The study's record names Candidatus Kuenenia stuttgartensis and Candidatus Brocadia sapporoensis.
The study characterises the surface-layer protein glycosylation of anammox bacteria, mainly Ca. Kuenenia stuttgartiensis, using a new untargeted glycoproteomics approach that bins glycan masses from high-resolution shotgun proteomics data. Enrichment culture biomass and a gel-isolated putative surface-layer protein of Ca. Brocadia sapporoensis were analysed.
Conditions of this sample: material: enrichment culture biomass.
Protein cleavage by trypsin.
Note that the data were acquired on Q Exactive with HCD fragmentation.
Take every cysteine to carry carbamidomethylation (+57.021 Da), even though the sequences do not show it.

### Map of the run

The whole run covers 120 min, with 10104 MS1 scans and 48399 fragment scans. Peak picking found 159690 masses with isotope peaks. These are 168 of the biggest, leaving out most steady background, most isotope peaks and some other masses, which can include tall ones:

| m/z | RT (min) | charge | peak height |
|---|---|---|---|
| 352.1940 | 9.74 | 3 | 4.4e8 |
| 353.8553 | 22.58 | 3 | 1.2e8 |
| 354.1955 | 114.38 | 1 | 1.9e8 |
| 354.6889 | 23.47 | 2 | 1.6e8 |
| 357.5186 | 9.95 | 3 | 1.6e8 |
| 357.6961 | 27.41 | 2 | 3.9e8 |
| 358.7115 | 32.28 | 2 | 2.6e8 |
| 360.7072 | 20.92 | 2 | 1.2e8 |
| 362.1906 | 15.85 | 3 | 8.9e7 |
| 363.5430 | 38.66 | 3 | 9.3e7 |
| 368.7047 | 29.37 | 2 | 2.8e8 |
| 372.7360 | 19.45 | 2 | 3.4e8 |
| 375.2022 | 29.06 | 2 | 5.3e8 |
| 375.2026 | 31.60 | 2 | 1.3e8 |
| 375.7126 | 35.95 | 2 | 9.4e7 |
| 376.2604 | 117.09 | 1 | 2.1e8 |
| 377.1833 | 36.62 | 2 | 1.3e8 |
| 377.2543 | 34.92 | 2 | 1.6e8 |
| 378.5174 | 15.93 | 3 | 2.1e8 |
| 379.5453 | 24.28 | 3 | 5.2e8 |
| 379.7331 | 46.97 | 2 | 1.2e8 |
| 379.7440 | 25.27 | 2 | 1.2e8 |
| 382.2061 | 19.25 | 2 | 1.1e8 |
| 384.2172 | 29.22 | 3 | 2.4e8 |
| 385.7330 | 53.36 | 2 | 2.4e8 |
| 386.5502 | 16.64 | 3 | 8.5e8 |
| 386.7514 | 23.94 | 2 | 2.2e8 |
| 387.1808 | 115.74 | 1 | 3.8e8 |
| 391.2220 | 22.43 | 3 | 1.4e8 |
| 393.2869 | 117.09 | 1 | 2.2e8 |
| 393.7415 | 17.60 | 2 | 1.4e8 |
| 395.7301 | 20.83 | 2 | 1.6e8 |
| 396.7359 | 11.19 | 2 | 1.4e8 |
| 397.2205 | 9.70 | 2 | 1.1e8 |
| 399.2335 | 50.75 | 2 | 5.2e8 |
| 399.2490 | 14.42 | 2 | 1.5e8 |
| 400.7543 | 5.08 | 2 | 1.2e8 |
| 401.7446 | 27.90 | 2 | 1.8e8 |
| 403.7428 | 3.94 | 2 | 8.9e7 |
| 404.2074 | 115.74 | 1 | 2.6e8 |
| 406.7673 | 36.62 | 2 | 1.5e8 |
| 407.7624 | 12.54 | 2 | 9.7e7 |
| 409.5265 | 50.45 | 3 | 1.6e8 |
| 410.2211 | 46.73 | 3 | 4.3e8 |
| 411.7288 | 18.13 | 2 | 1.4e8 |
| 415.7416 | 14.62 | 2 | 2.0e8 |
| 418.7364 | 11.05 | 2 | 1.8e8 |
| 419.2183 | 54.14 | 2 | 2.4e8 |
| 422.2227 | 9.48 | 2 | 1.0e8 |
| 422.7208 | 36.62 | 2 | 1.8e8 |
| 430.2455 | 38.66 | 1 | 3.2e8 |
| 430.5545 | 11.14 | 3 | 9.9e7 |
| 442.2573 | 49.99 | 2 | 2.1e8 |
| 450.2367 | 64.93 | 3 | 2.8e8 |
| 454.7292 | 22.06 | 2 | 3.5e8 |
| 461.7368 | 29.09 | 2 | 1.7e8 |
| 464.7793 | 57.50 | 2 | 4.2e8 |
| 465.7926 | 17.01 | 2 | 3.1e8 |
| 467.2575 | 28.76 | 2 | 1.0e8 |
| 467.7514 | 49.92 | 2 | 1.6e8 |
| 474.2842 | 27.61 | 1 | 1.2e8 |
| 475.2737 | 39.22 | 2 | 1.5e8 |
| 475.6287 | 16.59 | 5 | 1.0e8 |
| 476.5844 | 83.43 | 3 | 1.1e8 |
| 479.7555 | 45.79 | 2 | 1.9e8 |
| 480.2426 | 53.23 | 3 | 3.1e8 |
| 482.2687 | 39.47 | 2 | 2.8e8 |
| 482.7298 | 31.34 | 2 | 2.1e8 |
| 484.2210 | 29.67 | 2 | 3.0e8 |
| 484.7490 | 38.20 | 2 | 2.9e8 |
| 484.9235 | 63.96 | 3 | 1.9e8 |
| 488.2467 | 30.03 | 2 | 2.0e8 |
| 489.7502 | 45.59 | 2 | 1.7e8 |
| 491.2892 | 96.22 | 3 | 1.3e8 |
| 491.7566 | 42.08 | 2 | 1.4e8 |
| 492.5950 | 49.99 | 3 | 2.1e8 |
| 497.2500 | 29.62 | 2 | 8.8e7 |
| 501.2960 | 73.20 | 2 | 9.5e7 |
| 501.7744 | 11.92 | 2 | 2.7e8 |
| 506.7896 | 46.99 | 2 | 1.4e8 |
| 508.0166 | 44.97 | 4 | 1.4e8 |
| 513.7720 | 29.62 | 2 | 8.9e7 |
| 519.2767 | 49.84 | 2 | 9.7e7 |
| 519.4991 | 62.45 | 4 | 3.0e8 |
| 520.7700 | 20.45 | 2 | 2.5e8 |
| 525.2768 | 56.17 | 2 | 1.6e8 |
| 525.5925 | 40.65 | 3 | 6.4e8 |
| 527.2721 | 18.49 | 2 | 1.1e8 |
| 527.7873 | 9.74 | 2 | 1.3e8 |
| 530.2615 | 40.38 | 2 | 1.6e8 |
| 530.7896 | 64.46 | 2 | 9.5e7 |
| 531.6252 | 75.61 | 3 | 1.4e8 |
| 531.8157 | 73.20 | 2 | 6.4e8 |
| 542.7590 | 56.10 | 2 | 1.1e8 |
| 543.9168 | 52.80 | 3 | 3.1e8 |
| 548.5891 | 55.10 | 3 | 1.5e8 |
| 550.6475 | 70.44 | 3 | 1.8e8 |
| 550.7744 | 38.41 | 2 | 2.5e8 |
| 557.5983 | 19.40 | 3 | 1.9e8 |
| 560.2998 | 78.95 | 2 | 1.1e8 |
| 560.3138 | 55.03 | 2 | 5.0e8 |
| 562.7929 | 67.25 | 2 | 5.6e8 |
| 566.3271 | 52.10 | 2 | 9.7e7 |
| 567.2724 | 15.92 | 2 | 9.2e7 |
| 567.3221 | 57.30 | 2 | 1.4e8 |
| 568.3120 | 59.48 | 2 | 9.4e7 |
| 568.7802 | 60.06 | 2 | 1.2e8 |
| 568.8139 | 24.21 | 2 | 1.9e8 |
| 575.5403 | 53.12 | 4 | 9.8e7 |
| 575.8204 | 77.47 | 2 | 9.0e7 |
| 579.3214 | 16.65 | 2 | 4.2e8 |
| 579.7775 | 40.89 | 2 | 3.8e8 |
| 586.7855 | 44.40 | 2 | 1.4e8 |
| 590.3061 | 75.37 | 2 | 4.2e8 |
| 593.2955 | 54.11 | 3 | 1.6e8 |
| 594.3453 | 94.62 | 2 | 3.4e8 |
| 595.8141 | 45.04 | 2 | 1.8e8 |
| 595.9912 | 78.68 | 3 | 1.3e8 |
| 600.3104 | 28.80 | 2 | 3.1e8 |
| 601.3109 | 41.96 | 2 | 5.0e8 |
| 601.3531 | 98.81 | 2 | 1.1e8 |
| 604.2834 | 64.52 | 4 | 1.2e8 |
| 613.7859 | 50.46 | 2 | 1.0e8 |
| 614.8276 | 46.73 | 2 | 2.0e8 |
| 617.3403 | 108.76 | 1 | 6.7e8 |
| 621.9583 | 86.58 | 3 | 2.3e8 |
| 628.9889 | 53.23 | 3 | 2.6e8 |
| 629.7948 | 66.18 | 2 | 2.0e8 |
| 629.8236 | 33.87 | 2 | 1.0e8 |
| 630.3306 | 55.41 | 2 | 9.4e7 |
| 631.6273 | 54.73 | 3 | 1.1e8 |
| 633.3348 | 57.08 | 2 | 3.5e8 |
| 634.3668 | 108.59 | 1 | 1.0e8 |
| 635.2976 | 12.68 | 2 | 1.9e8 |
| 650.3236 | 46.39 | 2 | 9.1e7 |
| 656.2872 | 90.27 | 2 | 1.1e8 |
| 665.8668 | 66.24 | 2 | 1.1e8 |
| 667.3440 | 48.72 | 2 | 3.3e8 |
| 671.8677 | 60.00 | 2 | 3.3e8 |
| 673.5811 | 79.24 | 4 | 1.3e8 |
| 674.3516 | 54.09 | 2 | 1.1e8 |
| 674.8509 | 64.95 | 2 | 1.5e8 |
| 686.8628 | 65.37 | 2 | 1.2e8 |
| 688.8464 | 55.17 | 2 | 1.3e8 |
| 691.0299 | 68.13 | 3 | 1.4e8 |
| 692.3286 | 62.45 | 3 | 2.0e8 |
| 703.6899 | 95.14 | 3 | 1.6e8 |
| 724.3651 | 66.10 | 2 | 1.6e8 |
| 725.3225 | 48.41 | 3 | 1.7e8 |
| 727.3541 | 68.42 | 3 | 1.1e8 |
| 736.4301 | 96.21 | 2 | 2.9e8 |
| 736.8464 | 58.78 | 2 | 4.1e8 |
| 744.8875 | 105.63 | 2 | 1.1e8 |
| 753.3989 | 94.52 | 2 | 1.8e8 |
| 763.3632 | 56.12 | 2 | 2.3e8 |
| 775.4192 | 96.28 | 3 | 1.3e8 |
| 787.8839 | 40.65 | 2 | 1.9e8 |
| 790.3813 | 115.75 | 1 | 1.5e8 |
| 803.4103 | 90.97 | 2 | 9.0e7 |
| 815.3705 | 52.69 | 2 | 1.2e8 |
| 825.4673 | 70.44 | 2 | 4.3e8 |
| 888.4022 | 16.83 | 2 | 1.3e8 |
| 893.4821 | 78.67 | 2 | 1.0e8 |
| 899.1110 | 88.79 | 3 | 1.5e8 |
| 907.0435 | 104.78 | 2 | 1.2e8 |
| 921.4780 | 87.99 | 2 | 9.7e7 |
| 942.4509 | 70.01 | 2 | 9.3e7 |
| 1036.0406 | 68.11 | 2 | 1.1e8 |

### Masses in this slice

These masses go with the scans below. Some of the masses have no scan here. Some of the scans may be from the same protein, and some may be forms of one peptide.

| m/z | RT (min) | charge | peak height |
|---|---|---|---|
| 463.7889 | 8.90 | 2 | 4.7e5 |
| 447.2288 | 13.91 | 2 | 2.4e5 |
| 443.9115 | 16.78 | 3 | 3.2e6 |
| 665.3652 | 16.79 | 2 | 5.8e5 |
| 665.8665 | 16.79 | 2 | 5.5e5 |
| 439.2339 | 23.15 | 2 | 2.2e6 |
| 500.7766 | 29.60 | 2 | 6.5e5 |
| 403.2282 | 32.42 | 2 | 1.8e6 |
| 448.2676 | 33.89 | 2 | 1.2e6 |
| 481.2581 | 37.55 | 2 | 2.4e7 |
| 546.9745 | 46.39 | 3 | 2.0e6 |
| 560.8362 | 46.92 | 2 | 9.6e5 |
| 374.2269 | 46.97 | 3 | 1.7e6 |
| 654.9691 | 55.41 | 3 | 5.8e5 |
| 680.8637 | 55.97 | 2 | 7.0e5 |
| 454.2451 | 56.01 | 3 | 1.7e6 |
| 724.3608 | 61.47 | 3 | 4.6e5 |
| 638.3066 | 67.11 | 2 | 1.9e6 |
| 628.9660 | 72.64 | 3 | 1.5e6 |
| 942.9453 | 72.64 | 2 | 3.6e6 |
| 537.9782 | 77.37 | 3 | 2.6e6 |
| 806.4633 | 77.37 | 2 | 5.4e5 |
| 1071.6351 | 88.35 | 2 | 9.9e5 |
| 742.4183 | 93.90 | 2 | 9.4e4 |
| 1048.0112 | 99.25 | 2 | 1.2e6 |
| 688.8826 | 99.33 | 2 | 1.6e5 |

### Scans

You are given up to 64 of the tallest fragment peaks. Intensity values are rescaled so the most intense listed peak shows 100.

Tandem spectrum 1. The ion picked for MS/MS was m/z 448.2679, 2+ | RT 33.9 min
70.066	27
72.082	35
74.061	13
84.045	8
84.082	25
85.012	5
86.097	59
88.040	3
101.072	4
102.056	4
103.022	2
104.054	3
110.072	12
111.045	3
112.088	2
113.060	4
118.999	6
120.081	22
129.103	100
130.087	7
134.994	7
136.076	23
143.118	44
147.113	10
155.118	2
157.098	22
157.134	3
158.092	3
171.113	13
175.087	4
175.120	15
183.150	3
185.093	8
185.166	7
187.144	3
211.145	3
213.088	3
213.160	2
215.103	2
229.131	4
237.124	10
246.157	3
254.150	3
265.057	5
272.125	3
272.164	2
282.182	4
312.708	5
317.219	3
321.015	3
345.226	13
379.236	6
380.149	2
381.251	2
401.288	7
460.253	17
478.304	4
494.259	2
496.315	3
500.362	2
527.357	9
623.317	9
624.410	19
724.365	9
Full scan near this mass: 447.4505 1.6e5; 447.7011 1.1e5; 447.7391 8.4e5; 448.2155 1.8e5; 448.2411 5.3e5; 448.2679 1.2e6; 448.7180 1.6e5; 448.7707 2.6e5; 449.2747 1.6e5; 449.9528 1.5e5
Best match: GVDPPLAVK
Confidence in the match: confident, 98%
Protein: Protein HflK (hflK, A0A2C9CGU0, Kuenenia stuttgartiensis)
Identified fragments: 129.103 a(2) | 86.097 imm L/I | 72.082 imm V | 70.066 imm P | 84.082 imm K-NH3 | 157.098 b(2) | 624.410 y(6) | 147.113 y(1) | 527.357 y(5) | 185.093 internal-DP-CO | 130.087 y(1)-NH3 | 379.236 internal-PPLA | 312.708 y(6)++ | 282.182 internal-PLA | 478.304 internal-PPLAV | 183.150 internal-PL-CO | 317.219 y(3) | 88.040 imm D | 272.125 b(3) | 211.145 internal-PL | 213.088 internal-DP | 215.103 internal-VD | 381.251 internal-PLAV
Probable co-eluting peptide: GLTYDVAR, charge 2, m/z 447.74; its peaks: 171.113 b(2) | 175.120 y(1) | 246.157 y(2) | 345.226 y(3) | 460.253 y(4) | 623.317 y(5) | 724.365 y(6)

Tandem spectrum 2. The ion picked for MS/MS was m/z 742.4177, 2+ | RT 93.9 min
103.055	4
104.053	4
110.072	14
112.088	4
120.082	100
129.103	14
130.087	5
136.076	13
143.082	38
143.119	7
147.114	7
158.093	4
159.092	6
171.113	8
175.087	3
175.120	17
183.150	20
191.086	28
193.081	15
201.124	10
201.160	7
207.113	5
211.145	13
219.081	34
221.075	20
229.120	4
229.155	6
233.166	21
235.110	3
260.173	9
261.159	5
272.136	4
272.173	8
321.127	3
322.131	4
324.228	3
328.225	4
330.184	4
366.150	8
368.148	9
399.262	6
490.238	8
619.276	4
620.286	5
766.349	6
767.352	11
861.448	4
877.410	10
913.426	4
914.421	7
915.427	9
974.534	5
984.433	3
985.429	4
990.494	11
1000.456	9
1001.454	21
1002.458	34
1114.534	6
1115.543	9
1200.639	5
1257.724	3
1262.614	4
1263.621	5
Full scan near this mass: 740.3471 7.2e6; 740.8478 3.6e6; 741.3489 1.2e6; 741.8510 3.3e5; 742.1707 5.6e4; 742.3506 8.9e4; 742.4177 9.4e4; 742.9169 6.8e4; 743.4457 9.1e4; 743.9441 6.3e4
Best match: GLLPILGLNEEGMK
Confidence in the match: fairly confident, 90%
Protein: Protein HflK (hflK, A0A2C9CGU0, Kuenenia stuttgartiensis)
Identified fragments: 129.103 y(1)-H2O | 990.494 y(9) | 877.410 y(8) | 171.113 b(2) | 147.114 y(1) | 143.119 a(2) | 130.087 y(1)-NH3 | 1200.639 y(11) | 104.053 imm M

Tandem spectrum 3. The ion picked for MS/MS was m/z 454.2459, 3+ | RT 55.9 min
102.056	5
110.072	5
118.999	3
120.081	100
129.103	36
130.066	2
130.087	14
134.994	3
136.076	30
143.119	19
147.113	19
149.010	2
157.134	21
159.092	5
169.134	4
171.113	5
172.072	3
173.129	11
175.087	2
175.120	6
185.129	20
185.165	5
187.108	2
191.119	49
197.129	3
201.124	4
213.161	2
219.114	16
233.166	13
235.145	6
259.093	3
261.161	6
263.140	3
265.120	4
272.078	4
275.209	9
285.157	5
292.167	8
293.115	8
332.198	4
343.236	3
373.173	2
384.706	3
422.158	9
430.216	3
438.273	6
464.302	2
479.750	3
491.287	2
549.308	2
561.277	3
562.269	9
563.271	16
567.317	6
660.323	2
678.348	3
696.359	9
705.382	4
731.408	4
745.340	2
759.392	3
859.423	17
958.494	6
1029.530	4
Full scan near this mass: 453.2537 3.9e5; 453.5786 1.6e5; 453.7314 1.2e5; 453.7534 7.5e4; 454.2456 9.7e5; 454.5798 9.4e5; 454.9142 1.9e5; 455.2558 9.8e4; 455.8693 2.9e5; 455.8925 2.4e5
Best match: AFLAVYEEYKK
Confidence in the match: confident, 99%
Protein: Protein HflK (hflK, A0A2C9CGU0, Kuenenia stuttgartiensis)
Identified fragments: 120.081 imm F | 191.119 a(2) | 129.103 y(1)-H2O | 136.076 imm Y | 157.134 internal-LA-CO | 185.129 internal-LA | 143.119 internal-AV-CO | 147.113 y(1) | 859.423 y(6) | 219.114 b(2) | 130.087 y(1)-NH3 | 233.166 internal-FL-CO | 422.158 internal-YEE | 696.359 y(5) | 275.209 y(2) | 293.115 internal-YE | 292.167 internal-YK | 438.273 y(3) | 235.145 internal-VY-CO | 261.161 internal-FL | 958.494 y(7) | 567.317 y(4) | 171.113 internal-AV | 102.056 imm E | 1029.530 y(8) | 265.120 internal-YE-CO | 332.198 b(3) | 430.216 y(6)++ | 263.140 internal-VY | 259.093 internal-EE | 678.348 y(5)-H2O | 479.750 y(7)++ | 549.308 y(4)-H2O

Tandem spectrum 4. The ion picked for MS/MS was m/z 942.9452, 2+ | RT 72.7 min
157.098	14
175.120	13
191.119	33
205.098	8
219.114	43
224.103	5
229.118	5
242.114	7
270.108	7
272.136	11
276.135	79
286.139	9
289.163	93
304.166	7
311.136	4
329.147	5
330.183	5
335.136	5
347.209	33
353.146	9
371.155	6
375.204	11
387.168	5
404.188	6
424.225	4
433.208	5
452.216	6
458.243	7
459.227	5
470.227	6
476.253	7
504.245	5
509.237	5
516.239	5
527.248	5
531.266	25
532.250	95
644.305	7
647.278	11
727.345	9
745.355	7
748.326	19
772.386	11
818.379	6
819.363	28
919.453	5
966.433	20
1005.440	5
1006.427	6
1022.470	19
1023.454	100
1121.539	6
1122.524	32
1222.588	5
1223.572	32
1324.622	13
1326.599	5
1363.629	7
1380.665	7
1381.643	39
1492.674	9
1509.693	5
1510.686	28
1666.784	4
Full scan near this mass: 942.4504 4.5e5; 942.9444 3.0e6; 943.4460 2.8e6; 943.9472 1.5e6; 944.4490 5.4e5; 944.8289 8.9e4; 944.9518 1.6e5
Best match: AFGVEGTTVGFATDGANNR isolated at M+1
Confidence in the match: fairly confident, 90%
Protein: Putative outer membrane protein (OMP) (KSMBR1_1628, Q1PZX1, Kuenenia stuttgartiensis)
Identified fragments: 289.163 y(2) | 276.135 b(3) | 219.114 b(2) | 347.209 a(4) | 191.119 a(2) | 1510.686 y(15) iso1 | 531.266 y(5) | 1022.470 y(10) | 175.120 y(1) | 375.204 b(4) | 272.136 y(2)-NH3 | 286.139 internal-GVE | 1492.674 y(15)-NH3 | 745.355 b(8)-H2O | 1380.665 y(14) | 644.305 b(7)-H2O | 304.166 internal-FGV | 476.253 a(5) | 1363.629 y(14)-NH3 | 818.379 y(8) | 1121.539 y(11) | 504.245 b(5) | 1222.588 y(12) | 919.453 b(10) | 1005.440 y(10)-NH3 | 433.208 internal-FGVE | 1509.693 y(15)

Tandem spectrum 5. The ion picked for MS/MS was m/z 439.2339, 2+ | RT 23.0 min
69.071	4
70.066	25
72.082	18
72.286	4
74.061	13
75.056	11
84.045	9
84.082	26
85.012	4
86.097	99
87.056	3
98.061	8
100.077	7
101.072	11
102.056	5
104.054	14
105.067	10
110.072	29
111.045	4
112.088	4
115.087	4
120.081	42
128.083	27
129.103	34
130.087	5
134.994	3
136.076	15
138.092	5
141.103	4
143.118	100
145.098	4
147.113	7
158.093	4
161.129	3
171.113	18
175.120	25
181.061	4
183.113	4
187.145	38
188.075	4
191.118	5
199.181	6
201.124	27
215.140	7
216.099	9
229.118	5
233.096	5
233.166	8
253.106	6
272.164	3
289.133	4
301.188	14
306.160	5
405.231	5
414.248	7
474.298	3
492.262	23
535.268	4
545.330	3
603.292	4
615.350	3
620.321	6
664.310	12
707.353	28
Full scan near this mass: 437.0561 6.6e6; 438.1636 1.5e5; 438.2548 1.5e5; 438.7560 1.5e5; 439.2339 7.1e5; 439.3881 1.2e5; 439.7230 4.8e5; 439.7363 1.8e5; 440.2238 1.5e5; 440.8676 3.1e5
Best match: GISQSVMR
Confidence in the match: confident, 99%
Protein: Protein HflK (hflK, A0A2C9CGU0, Kuenenia stuttgartiensis)
Identified fragments: 143.118 a(2) | 86.097 imm L/I | 707.353 y(6) | 201.124 internal-IS | 175.120 y(1) | 492.262 y(4) | 171.113 b(2) | 72.082 imm V | 104.054 imm M | 101.072 imm Q | 84.045 imm Q-NH3 | 216.099 internal-SQ | 620.321 y(5) | 306.160 y(2) | 405.231 y(3) | 158.093 y(1)-NH3 | 289.133 y(2)-NH3 | 112.088 imm R-NH3 | 603.292 y(5)-NH3 | 183.113 internal-IS-H2O

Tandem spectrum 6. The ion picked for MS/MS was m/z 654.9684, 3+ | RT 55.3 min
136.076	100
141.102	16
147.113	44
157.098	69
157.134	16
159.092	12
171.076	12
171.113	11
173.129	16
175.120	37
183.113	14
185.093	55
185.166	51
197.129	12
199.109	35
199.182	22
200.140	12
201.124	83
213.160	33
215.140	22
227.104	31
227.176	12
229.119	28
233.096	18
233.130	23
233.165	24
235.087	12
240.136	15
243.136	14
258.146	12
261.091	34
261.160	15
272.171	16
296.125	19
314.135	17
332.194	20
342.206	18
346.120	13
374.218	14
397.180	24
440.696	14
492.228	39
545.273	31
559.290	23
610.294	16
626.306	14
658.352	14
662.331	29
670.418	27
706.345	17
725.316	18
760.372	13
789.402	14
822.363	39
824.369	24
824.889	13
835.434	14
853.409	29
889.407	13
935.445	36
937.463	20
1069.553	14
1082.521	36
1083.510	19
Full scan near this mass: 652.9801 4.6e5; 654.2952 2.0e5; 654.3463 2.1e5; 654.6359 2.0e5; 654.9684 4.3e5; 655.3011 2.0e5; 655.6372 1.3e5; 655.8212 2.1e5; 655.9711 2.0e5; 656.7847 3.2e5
Best match: SPEEGSGVHFICGICGQK isolated at M+1
Confidence in the match: confident, 99%
Protein: Desulfoferrodoxin N-terminal domain-containing protein (KsCSTR_45590, Q1PWH9, Kuenenia stuttgartiensis)
Identified fragments: 157.098 a(2) | 185.093 b(2) | 147.113 y(1) | 492.228 y(4) | 822.363 y(7) | 1082.521 y(9) | 935.445 y(8) | 662.331 y(6) | 332.194 y(3) | 296.125 b(3)-H2O | 725.316 b(8)-H2O | 314.135 b(3) | 610.294 y(10)++ | 440.696 b(9)++ | 760.372 y(14)++ | 346.120 internal-CGQ | 889.407 y(16)++ | 824.889 y(15)++ | 258.146 y(2)-NH3

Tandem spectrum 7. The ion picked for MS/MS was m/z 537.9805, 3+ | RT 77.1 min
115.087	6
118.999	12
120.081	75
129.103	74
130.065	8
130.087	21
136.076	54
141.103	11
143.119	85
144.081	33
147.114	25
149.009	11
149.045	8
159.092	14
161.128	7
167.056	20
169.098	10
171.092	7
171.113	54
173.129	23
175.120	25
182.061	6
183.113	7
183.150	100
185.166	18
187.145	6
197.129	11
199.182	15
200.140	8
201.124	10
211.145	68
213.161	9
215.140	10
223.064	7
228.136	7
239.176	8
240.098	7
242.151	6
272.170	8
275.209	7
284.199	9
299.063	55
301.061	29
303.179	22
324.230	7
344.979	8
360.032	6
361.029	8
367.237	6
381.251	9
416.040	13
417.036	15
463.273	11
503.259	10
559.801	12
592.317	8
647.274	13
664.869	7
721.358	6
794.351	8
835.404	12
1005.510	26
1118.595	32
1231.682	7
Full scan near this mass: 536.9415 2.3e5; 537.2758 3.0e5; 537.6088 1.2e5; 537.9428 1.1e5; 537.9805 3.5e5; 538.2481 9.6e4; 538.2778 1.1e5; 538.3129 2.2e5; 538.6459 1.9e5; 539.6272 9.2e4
Against scan 2, this peptide measures about 128.10 Da heavier. The peaks in common include scan 2's b(2) and y(1). Shifted by that mass: that scan's y(8) to 1005.510 (y(9) here), y(9) to 1118.595 (y(10) here).
Best match: GLLPILGLNEEGMKK
Confidence in the match: confident, 99%
Protein: Protein HflK (hflK, A0A2C9CGU0, Kuenenia stuttgartiensis)
Identified fragments: 143.119 a(2) | 129.103 y(1)-H2O | 171.113 b(2) | 1118.595 y(10) | 1005.510 y(9) | 147.114 y(1) | 130.087 y(1)-NH3 | 835.404 y(7) | 559.801 y(10)++ | 463.273 y(4) | 503.259 y(9)++ | 284.199 b(3) | 381.251 b(4) | 592.317 y(5) | 275.209 y(2) | 664.869 y(12)++ | 324.230 internal-LLP | 1231.682 y(11) | 721.358 y(6)

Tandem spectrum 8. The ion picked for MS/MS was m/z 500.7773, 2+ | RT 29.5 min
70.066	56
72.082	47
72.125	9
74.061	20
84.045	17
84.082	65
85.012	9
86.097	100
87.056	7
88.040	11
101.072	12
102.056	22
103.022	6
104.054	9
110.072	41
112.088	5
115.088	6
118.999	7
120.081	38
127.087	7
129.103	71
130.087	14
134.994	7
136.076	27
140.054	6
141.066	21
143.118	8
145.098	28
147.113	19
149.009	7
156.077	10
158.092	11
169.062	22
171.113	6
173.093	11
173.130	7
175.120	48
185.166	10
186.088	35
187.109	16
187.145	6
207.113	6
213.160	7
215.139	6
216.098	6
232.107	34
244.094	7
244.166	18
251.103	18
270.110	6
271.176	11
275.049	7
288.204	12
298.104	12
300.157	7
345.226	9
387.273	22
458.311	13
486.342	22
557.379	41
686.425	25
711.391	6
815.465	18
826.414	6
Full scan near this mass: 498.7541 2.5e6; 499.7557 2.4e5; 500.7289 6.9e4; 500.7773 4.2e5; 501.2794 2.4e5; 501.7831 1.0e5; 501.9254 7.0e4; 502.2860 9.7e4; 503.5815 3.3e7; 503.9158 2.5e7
Best match: ANEEAVVLR
Confidence in the match: confident, 99%
Protein: Protein HflK (hflK, A0A2C9CGU0, Kuenenia stuttgartiensis)
Identified fragments: 86.097 imm L/I | 175.120 y(1) | 72.082 imm V | 557.379 y(5) | 186.088 b(2) | 686.425 y(6) | 486.342 y(4) | 169.062 b(2)-NH3 | 387.273 y(3) | 102.056 imm E | 815.465 y(7) | 84.045 imm E-H2O | 288.204 y(2) | 298.104 b(3)-NH3 | 271.176 y(2)-NH3 | 158.092 a(2) | 87.056 imm N | 300.157 internal-EAV | 112.088 imm R-NH3

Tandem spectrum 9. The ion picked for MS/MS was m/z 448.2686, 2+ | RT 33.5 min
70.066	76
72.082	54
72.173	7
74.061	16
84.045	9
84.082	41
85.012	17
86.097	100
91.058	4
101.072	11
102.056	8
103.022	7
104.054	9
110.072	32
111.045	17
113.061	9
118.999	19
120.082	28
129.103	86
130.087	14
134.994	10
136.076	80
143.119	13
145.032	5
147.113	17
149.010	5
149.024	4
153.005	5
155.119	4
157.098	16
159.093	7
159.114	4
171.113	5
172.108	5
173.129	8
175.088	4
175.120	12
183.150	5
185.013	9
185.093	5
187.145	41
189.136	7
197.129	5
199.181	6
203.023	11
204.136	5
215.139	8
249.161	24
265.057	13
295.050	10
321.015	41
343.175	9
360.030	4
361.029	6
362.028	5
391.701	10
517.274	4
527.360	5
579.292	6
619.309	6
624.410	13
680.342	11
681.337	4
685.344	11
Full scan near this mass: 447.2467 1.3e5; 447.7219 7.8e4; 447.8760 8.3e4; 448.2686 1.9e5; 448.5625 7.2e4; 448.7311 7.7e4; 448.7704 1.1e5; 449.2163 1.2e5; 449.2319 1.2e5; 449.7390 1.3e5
Same precursor as scan 1 and at about the same time. The peaks in common include that scan's b(2), y(1), y(5) and y(6).
Best match: GVDPPLAVK
Confidence in the match: fairly confident, 95%
Protein: Protein HflK (hflK, A0A2C9CGU0, Kuenenia stuttgartiensis)
Identified fragments: 86.097 imm L/I | 129.103 a(2) | 70.066 imm P | 72.082 imm V | 84.082 imm K-NH3 | 147.113 y(1) | 157.098 b(2) | 130.087 y(1)-NH3 | 624.410 y(6) | 527.360 y(5)

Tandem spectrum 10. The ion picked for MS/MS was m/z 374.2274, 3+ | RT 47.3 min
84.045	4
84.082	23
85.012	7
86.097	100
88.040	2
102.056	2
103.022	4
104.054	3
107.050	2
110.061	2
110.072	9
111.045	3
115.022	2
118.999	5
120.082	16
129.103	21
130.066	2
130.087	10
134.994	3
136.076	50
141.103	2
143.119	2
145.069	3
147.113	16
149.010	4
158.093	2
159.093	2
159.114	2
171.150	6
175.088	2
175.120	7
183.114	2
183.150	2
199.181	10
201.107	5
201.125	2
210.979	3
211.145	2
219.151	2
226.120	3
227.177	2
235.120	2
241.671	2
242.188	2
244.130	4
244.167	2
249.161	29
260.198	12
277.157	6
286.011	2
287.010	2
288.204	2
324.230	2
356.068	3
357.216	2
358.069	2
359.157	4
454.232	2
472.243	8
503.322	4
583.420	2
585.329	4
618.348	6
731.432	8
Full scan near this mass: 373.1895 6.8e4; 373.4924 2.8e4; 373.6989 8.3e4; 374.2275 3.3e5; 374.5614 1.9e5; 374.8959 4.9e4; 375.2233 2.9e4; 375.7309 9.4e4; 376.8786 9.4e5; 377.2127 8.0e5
Best match: LYIIDKDLK
Confidence in the match: confident, 99%
Protein: Protein HflK (hflK, A0A2C9CGU0, Kuenenia stuttgartiensis)
Identified fragments: 86.097 imm L/I | 136.076 imm Y | 249.161 a(2) | 84.082 imm K-NH3 | 129.103 y(1)-H2O | 147.113 y(1) | 260.198 y(2) | 199.181 internal-II-CO | 130.087 y(1)-NH3 | 472.243 internal-IDKD | 731.432 y(6) | 277.157 b(2) | 618.348 b(5) | 359.157 internal-DKD | 244.130 internal-DK | 503.322 b(4) | 357.216 y(3)-H2O | 242.188 y(2)-H2O | 88.040 imm D | 227.177 internal-II

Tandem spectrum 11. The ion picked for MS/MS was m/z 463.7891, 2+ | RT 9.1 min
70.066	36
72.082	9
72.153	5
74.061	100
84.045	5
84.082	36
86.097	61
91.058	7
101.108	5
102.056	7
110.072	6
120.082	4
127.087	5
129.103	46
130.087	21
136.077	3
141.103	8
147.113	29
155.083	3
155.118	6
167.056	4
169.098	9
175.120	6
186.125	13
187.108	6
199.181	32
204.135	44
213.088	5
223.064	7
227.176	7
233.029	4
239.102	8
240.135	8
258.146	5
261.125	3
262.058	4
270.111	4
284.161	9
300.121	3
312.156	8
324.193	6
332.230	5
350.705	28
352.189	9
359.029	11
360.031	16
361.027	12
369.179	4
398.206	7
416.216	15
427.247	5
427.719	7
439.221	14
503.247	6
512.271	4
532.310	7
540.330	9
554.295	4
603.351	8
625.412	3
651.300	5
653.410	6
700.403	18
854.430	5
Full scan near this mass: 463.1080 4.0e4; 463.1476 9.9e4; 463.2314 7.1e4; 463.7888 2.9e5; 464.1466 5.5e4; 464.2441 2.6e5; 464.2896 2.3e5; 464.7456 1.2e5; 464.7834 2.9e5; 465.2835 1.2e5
Best match: LLPAAEGKK
Confidence in the match: leaning, 75%
Other contenders: LLPAAEKGK (doubtful, 5%)
These differ by one swap of neighbours.
Protein: Protein HflK (hflK, A0A2C9CGU0, Kuenenia stuttgartiensis), if the peptide is right
Identified fragments for the first candidate: 86.097 imm L/I | 129.103 y(1)-H2O | 84.082 imm K-NH3 | 70.066 imm P | 199.181 a(2) | 147.113 y(1) | 350.705 y(7)++ | 130.087 y(1)-NH3 | 700.403 y(7) | 603.351 y(6) | 240.135 internal-PAA | 227.176 b(2) | 532.310 y(5) | 102.056 imm E | 101.108 imm K | 332.230 y(3) | 84.045 imm E-H2O | 258.146 y(5)-NH3++ | 554.295 internal-PAAEGK | 369.179 internal-PAAE

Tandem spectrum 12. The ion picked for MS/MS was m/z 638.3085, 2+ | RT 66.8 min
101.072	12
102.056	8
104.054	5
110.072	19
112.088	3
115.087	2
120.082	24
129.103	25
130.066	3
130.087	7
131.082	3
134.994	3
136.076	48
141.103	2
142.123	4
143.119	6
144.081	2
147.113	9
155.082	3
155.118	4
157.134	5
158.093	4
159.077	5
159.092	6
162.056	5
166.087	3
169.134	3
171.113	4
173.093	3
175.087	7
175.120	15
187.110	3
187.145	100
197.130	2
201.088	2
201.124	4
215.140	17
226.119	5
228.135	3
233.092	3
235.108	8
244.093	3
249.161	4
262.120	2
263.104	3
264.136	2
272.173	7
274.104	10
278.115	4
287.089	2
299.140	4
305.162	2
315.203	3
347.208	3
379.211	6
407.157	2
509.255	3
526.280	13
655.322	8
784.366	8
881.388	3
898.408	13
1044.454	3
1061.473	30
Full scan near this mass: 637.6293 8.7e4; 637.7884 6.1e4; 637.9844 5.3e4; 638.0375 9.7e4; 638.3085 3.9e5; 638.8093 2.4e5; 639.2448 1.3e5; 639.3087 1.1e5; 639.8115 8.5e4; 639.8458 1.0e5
Best match: TIYNEEFGFR
Confidence in the match: confident, 99%
Protein: Protein HflK (hflK, A0A2C9CGU0, Kuenenia stuttgartiensis)
Identified fragments: 187.145 a(2) | 136.076 imm Y | 1061.473 y(8) | 120.082 imm F | 215.140 b(2) | 175.120 y(1) | 526.280 y(4) | 898.408 y(7) | 784.366 y(6) | 655.322 y(5) | 102.056 imm E | 379.211 y(3) | 278.115 internal-YN | 158.093 y(1)-NH3 | 881.388 y(7)-NH3 | 1044.454 y(8)-NH3 | 244.093 internal-NE | 112.088 imm R-NH3 | 509.255 y(4)-NH3 | 407.157 internal-YNE | 197.130 b(2)-H2O | 305.162 y(2)-NH3

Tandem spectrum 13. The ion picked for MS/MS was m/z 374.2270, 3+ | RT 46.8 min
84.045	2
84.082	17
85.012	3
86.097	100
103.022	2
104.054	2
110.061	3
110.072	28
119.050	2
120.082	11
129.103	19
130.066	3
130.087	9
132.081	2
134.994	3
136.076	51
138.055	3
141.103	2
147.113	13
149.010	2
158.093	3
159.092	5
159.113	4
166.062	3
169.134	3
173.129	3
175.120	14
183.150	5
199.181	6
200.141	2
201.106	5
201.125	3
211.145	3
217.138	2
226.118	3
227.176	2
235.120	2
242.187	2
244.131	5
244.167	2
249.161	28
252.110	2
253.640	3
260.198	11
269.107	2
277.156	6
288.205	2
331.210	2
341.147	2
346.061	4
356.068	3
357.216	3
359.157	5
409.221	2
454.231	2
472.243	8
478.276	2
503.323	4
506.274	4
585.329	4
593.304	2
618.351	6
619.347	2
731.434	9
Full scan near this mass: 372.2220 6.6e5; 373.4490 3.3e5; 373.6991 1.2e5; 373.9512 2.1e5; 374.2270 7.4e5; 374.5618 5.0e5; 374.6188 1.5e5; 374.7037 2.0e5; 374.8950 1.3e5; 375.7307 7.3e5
Same precursor as scan 10 and at about the same time. Shared peaks include scan 10's b(2), b(4), b(5), y(1), y(2) and y(6).
Best match: LYIIDKDLK
Confidence in the match: confident, 99%
Protein: Protein HflK (hflK, A0A2C9CGU0, Kuenenia stuttgartiensis)
Identified fragments: 86.097 imm L/I | 136.076 imm Y | 249.161 a(2) | 129.103 y(1)-H2O | 84.082 imm K-NH3 | 147.113 y(1) | 260.198 y(2) | 130.087 y(1)-NH3 | 731.434 y(6) | 472.243 internal-IDKD | 618.351 b(5) | 199.181 internal-II-CO | 277.156 b(2) | 359.157 internal-DKD | 244.131 internal-DK | 503.323 b(4) | 357.216 y(3)-H2O | 242.187 y(2)-H2O | 227.176 internal-II

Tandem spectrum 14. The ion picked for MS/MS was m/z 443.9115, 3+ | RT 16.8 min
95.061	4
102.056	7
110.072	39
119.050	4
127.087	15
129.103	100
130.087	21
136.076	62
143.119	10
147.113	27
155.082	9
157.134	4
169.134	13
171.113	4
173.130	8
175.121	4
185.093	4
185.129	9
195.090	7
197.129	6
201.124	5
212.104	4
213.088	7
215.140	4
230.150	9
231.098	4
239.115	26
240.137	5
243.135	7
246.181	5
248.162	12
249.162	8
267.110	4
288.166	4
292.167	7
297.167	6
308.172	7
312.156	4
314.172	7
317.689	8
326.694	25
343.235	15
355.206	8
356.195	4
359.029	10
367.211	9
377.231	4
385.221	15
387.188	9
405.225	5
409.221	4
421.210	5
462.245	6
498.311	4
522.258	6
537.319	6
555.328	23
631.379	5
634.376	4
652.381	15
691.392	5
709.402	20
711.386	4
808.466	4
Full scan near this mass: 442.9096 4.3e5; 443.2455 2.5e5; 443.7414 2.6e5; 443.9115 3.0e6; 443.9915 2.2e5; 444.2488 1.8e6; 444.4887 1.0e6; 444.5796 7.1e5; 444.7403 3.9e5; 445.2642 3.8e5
Best match: YKETVGPGLHTK
Confidence in the match: confident, 99%
Protein: Protein HflK (hflK, A0A2C9CGU0, Kuenenia stuttgartiensis)
Identified fragments: 129.103 y(1)-H2O | 136.076 imm Y | 110.072 imm H | 147.113 y(1) | 239.115 internal-HT | 326.694 y(6)++ | 555.328 y(5) | 130.087 y(1)-NH3 | 709.402 y(7) | 385.221 y(3) | 127.087 internal-GP-CO | 652.381 y(6) | 248.162 y(2) | 143.119 internal-GL-CO | 367.211 y(3)-H2O | 387.188 internal-ETVG | 155.082 internal-GP | 230.150 y(2)-H2O | 173.130 internal-TV-CO | 355.206 y(7)++ | 317.689 y(6)-H2O++ | 102.056 imm E | 213.088 internal-ET-H2O | 308.172 internal-GLH | 292.167 b(2) | 537.319 y(5)-H2O | 522.258 b(4) | 405.225 internal-PGLH | 691.392 y(7)-H2O | 201.124 internal-TV | 421.210 b(3) | 409.221 internal-GLHT | 212.104 internal-GPG | 171.113 internal-GL | 634.376 y(6)-H2O | 498.311 y(4) | 808.466 y(8) | 231.098 internal-ET

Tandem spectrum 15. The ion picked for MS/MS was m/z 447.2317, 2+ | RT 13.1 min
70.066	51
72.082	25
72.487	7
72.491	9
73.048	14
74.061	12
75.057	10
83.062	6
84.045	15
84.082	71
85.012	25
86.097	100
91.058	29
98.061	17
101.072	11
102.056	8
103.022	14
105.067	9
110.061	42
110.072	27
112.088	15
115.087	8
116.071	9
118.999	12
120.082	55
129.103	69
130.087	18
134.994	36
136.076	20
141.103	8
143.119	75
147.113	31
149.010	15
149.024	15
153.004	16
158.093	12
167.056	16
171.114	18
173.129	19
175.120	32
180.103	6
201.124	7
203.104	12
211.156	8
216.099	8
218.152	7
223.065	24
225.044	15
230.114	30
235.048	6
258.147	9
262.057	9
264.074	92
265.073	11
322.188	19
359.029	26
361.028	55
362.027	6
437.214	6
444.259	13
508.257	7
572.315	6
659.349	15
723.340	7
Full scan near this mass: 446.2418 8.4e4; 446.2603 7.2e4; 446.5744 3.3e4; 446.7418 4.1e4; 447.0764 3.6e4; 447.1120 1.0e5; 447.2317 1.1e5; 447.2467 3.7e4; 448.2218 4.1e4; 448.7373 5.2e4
Relative to scan 5, the neutral mass is about 16.00 Da heavier. The peaks in common include that scan's b(2) and y(1). Moved by the same mass: that scan's y(4) to 508.257.
Best match: GISQSVM(+15.99)R
Confidence in the match: confident, 98%
Protein: Protein HflK (hflK, A0A2C9CGU0, Kuenenia stuttgartiensis)
Identified fragments: 86.097 imm L/I | 143.119 a(2) | 175.120 y(1) | 72.082 imm V | 171.114 b(2) | 112.088 imm R-NH3 | 659.349 y(6)-CH4SO | 84.045 imm Q-NH3 | 444.259 y(4)-CH4SO | 158.093 y(1)-NH3 | 101.072 imm Q | 258.147 b(3) | 508.257 y(4) | 572.315 y(5)-CH4SO

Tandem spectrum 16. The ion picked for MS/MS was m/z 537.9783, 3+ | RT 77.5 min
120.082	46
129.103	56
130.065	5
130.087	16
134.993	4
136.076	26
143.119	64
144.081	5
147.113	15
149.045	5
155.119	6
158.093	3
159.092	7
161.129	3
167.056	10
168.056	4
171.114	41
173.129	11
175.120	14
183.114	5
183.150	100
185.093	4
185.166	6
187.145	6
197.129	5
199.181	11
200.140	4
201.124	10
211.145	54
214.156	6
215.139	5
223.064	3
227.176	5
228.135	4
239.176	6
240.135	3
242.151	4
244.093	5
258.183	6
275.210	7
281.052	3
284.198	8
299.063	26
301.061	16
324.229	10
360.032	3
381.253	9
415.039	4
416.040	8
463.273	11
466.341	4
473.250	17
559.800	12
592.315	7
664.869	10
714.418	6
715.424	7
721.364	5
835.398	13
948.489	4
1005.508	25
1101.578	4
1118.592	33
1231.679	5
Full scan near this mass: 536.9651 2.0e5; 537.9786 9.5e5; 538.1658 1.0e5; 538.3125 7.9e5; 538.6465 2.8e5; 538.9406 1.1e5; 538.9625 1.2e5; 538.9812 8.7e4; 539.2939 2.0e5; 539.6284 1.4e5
Same precursor as scan 7 and at about the same time. Shared peaks include scan 7's y(5), y(6), y(7), y(9), y(10), y(10)++, y(11) and y(12)++.
Best match: GLLPILGLNEEGMKK
Confidence in the match: confident, 99%
Protein: Protein HflK (hflK, A0A2C9CGU0, Kuenenia stuttgartiensis)
Identified fragments: 143.119 a(2) | 129.103 y(1)-H2O | 171.114 b(2) | 1118.592 y(10) | 1005.508 y(9) | 130.087 y(1)-NH3 | 147.113 y(1) | 835.398 y(7) | 559.800 y(10)++ | 463.273 y(4) | 664.869 y(12)++ | 324.229 internal-LLP | 381.253 b(4) | 284.198 b(3) | 592.315 y(5) | 275.210 y(2) | 258.183 y(2)-NH3 | 721.364 y(6) | 1231.679 y(11) | 948.489 y(8)

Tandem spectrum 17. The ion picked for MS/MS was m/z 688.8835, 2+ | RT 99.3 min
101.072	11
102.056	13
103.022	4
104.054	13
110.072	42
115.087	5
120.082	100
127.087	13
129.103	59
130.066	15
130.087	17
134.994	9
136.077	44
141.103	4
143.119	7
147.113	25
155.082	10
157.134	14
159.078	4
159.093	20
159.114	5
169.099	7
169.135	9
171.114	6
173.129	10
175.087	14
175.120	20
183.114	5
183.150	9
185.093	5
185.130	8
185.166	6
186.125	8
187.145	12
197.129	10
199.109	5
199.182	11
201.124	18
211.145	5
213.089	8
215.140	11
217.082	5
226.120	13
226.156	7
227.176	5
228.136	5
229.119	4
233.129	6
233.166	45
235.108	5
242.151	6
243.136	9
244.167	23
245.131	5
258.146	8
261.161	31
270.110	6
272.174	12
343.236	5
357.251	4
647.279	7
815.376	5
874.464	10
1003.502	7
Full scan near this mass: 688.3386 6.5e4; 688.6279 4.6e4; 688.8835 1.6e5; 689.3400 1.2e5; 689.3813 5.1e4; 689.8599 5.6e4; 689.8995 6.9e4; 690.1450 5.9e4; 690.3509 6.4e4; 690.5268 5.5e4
Best match: LFLETMADVLPK
Confidence in the match: confident, 99%
Protein: Protein HflK (hflK, A0A2C9CGU0, Kuenenia stuttgartiensis)
Identified fragments: 120.082 imm F | 129.103 y(1)-H2O | 233.166 a(2) | 261.161 b(2) | 147.113 y(1) | 244.167 y(2) | 130.087 y(1)-NH3 | 102.056 imm E | 104.054 imm M | 874.464 y(8) | 226.156 y(2)-H2O | 357.251 y(3)

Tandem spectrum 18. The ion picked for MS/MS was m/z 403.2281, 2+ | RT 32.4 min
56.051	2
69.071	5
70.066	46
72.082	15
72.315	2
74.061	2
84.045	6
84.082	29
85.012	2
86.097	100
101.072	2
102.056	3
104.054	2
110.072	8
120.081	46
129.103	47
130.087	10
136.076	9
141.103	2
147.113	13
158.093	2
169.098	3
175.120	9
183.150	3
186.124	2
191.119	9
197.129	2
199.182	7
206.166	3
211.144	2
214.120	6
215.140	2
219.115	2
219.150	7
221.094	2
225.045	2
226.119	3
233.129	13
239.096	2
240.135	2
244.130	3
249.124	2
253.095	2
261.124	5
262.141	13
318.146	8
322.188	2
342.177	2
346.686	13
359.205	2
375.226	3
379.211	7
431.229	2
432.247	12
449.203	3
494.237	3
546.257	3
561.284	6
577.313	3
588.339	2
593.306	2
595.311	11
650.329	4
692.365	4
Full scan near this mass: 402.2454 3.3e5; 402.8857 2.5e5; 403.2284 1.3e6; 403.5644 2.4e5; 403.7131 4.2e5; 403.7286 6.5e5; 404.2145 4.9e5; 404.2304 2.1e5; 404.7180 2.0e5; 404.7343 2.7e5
Best match: IPYGIDK
Confidence in the match: confident, 99%
Protein: Protein HflK (hflK, A0A2C9CGU0, Kuenenia stuttgartiensis)
Identified fragments: 86.097 imm L/I | 129.103 y(1)-H2O | 70.066 imm P | 84.082 imm K-NH3 | 346.686 y(6)++ | 147.113 y(1) | 262.141 y(2) | 233.129 internal-PY-CO | 432.247 y(4) | 595.311 y(5) | 130.087 y(1)-NH3 | 136.076 imm Y | 318.146 internal-PYG | 261.124 internal-PY | 692.365 y(6) | 183.150 a(2) | 546.257 internal-PYGID | 449.203 internal-YGID | 375.226 y(3) | 244.130 y(2)-H2O | 221.094 internal-YG | 431.229 b(4) | 211.144 b(2)

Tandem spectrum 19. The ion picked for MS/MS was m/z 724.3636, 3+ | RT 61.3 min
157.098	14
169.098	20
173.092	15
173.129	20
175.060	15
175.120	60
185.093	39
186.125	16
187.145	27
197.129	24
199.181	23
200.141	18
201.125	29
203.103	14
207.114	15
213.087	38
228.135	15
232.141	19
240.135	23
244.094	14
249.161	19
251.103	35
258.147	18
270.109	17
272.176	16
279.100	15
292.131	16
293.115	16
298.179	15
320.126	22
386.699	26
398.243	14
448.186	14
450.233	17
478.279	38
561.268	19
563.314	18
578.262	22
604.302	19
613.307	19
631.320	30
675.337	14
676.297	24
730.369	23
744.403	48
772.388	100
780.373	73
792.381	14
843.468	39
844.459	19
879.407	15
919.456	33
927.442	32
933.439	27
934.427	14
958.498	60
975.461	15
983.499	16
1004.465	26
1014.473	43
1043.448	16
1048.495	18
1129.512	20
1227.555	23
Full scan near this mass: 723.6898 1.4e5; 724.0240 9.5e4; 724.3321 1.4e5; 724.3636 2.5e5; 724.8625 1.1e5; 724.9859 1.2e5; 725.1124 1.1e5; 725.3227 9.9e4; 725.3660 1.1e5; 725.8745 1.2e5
Best match: QRGTTSIVDYEFPAAQEEK isolated at M+2
Confidence in the match: confident, 99%
Protein: Protein HflK (hflK, A0A2C9CGU0, Kuenenia stuttgartiensis)
Identified fragments: 772.388 y(7) | 958.498 b(9) | 744.403 b(7) | 843.468 b(8) | 919.456 y(8) | 631.320 b(6) | 386.699 y(7)++ | 240.135 internal-PAA | 613.307 b(6)-H2O | 604.302 y(5) | 1048.495 y(9) | 258.147 y(2)-H2O | 934.427 y(17)-NH3++ | 675.337 y(6) | 203.103 y(3)++

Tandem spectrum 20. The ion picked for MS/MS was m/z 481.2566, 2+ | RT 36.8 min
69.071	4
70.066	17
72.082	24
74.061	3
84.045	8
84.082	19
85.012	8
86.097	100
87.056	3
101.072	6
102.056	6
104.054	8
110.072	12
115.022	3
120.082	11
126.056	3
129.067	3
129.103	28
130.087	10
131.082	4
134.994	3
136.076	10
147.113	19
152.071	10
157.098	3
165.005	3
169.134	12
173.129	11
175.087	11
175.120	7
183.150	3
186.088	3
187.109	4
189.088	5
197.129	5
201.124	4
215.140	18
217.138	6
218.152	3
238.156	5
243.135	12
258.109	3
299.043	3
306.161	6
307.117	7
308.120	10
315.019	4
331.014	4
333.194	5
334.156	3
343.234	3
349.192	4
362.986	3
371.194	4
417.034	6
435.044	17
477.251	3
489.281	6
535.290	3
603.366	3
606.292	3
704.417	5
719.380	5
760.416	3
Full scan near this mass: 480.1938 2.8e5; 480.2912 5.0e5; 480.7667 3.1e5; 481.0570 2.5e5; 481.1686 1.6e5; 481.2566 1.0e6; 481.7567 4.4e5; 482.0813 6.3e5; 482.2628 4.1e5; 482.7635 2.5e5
Best match: IEIEQMAK
Confidence in the match: confident, 99%
Protein: Protein HflK (hflK, A0A2C9CGU0, Kuenenia stuttgartiensis)
Identified fragments: 86.097 imm L/I | 129.103 y(1)-H2O | 84.082 imm K-NH3 | 147.113 y(1) | 215.140 a(2) | 243.135 b(2) | 130.087 y(1)-NH3 | 104.054 imm M | 84.045 imm E-H2O | 101.072 imm Q | 102.056 imm E | 719.380 y(6) | 201.124 y(2)-NH3 | 371.194 internal-IEQ | 349.192 y(3) | 606.292 y(5) | 218.152 y(2) | 477.251 y(4)

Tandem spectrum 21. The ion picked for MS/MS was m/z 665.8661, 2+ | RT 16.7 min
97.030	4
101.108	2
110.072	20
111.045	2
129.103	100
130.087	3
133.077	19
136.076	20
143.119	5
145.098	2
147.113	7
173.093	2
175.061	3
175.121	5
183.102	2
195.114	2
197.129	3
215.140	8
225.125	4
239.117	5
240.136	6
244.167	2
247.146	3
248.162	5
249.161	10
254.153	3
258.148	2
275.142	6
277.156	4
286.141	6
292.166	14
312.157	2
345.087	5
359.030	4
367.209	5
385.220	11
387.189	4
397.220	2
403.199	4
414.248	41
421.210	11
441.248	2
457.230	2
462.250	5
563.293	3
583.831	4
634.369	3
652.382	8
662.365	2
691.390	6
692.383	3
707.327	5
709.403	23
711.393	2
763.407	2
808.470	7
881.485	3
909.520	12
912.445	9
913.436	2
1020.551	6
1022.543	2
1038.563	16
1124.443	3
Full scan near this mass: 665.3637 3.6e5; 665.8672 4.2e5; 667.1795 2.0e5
Best match: YKETVGPGLHTK isolated at M+1
Confidence in the match: confident, 99%
Protein: Protein HflK (hflK, A0A2C9CGU0, Kuenenia stuttgartiensis)
Identified fragments: 129.103 y(1)-H2O | 709.403 y(7) | 136.076 imm Y | 110.072 imm H | 1038.563 y(10) | 292.166 b(2) | 909.520 y(9) | 385.220 y(3) | 421.210 b(3) | 652.382 y(6) | 808.470 y(8) | 147.113 y(1) | 1020.551 y(10)-H2O | 691.390 y(7)-H2O | 275.142 b(2)-NH3 | 240.136 internal-TVG-H2O | 367.209 y(3)-H2O | 248.162 y(2) | 403.199 b(3)-H2O | 387.189 internal-ETVG | 583.831 y(11)++ | 692.383 y(7)-NH3 | 254.153 internal-VGP | 634.369 y(6)-H2O | 130.087 y(1)-NH3 | 258.148 internal-TVG | 101.108 imm K

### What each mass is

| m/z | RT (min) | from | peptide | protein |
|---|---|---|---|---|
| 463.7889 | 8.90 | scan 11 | LLPAAEGKK (uncertain) | hflK, if the peptide is right |
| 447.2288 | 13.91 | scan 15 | GISQSVM(+15.99)R | hflK |
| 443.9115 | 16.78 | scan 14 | YKETVGPGLHTK | hflK |
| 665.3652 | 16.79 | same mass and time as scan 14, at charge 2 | YKETVGPGLHTK | hflK |
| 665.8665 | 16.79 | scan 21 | YKETVGPGLHTK isolated at M+1 | hflK |
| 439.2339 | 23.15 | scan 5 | GISQSVMR | hflK |
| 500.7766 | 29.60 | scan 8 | ANEEAVVLR | hflK |
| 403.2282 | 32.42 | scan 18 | IPYGIDK | hflK |
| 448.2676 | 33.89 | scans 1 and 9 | GVDPPLAVK | hflK |
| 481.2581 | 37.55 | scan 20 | IEIEQMAK | hflK |
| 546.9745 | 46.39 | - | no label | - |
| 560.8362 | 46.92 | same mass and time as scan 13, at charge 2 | LYIIDKDLK | hflK |
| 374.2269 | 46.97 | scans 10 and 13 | LYIIDKDLK | hflK |
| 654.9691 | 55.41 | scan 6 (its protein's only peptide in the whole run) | SPEEGSGVHFICGICGQK isolated at M+1 | Desulfoferrodoxin N-terminal domain-containing protein (Q1PWH9) (rests on one peptide) |
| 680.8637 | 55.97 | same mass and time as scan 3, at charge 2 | AFLAVYEEYKK | hflK |
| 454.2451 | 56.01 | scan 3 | AFLAVYEEYKK | hflK |
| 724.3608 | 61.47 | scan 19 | QRGTTSIVDYEFPAAQEEK isolated at M+2 | hflK |
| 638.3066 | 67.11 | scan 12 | TIYNEEFGFR | hflK |
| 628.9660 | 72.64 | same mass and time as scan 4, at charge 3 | AFGVEGTTVGFATDGANNR isolated at M+1 | Putative outer membrane protein (OMP) (Q1PZX1) |
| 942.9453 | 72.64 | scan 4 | AFGVEGTTVGFATDGANNR isolated at M+1 | Putative outer membrane protein (OMP) (Q1PZX1) |
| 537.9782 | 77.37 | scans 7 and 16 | GLLPILGLNEEGMKK | hflK |
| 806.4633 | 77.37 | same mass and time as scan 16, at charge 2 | GLLPILGLNEEGMKK | hflK |
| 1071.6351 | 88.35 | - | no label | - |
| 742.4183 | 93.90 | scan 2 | GLLPILGLNEEGMK | hflK |
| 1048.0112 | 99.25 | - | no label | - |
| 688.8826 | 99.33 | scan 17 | LFLETMADVLPK | hflK |

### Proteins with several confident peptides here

- Scans 1, 2, 3, 5, 7, 8, 9, 10, 12, 13, 14, 15, 16, 17, 18, 19, 20 and 21: 13 peptides of Protein HflK (hflK, A0A2C9CGU0, Kuenenia stuttgartiensis). These scans cover residues 49-57, 61-79, 87-96, 99-117, 156-163, 180-187, 210-218, 277-287, 296-307 and 311-334 of its 334 residues. Scan 11 may belong here too.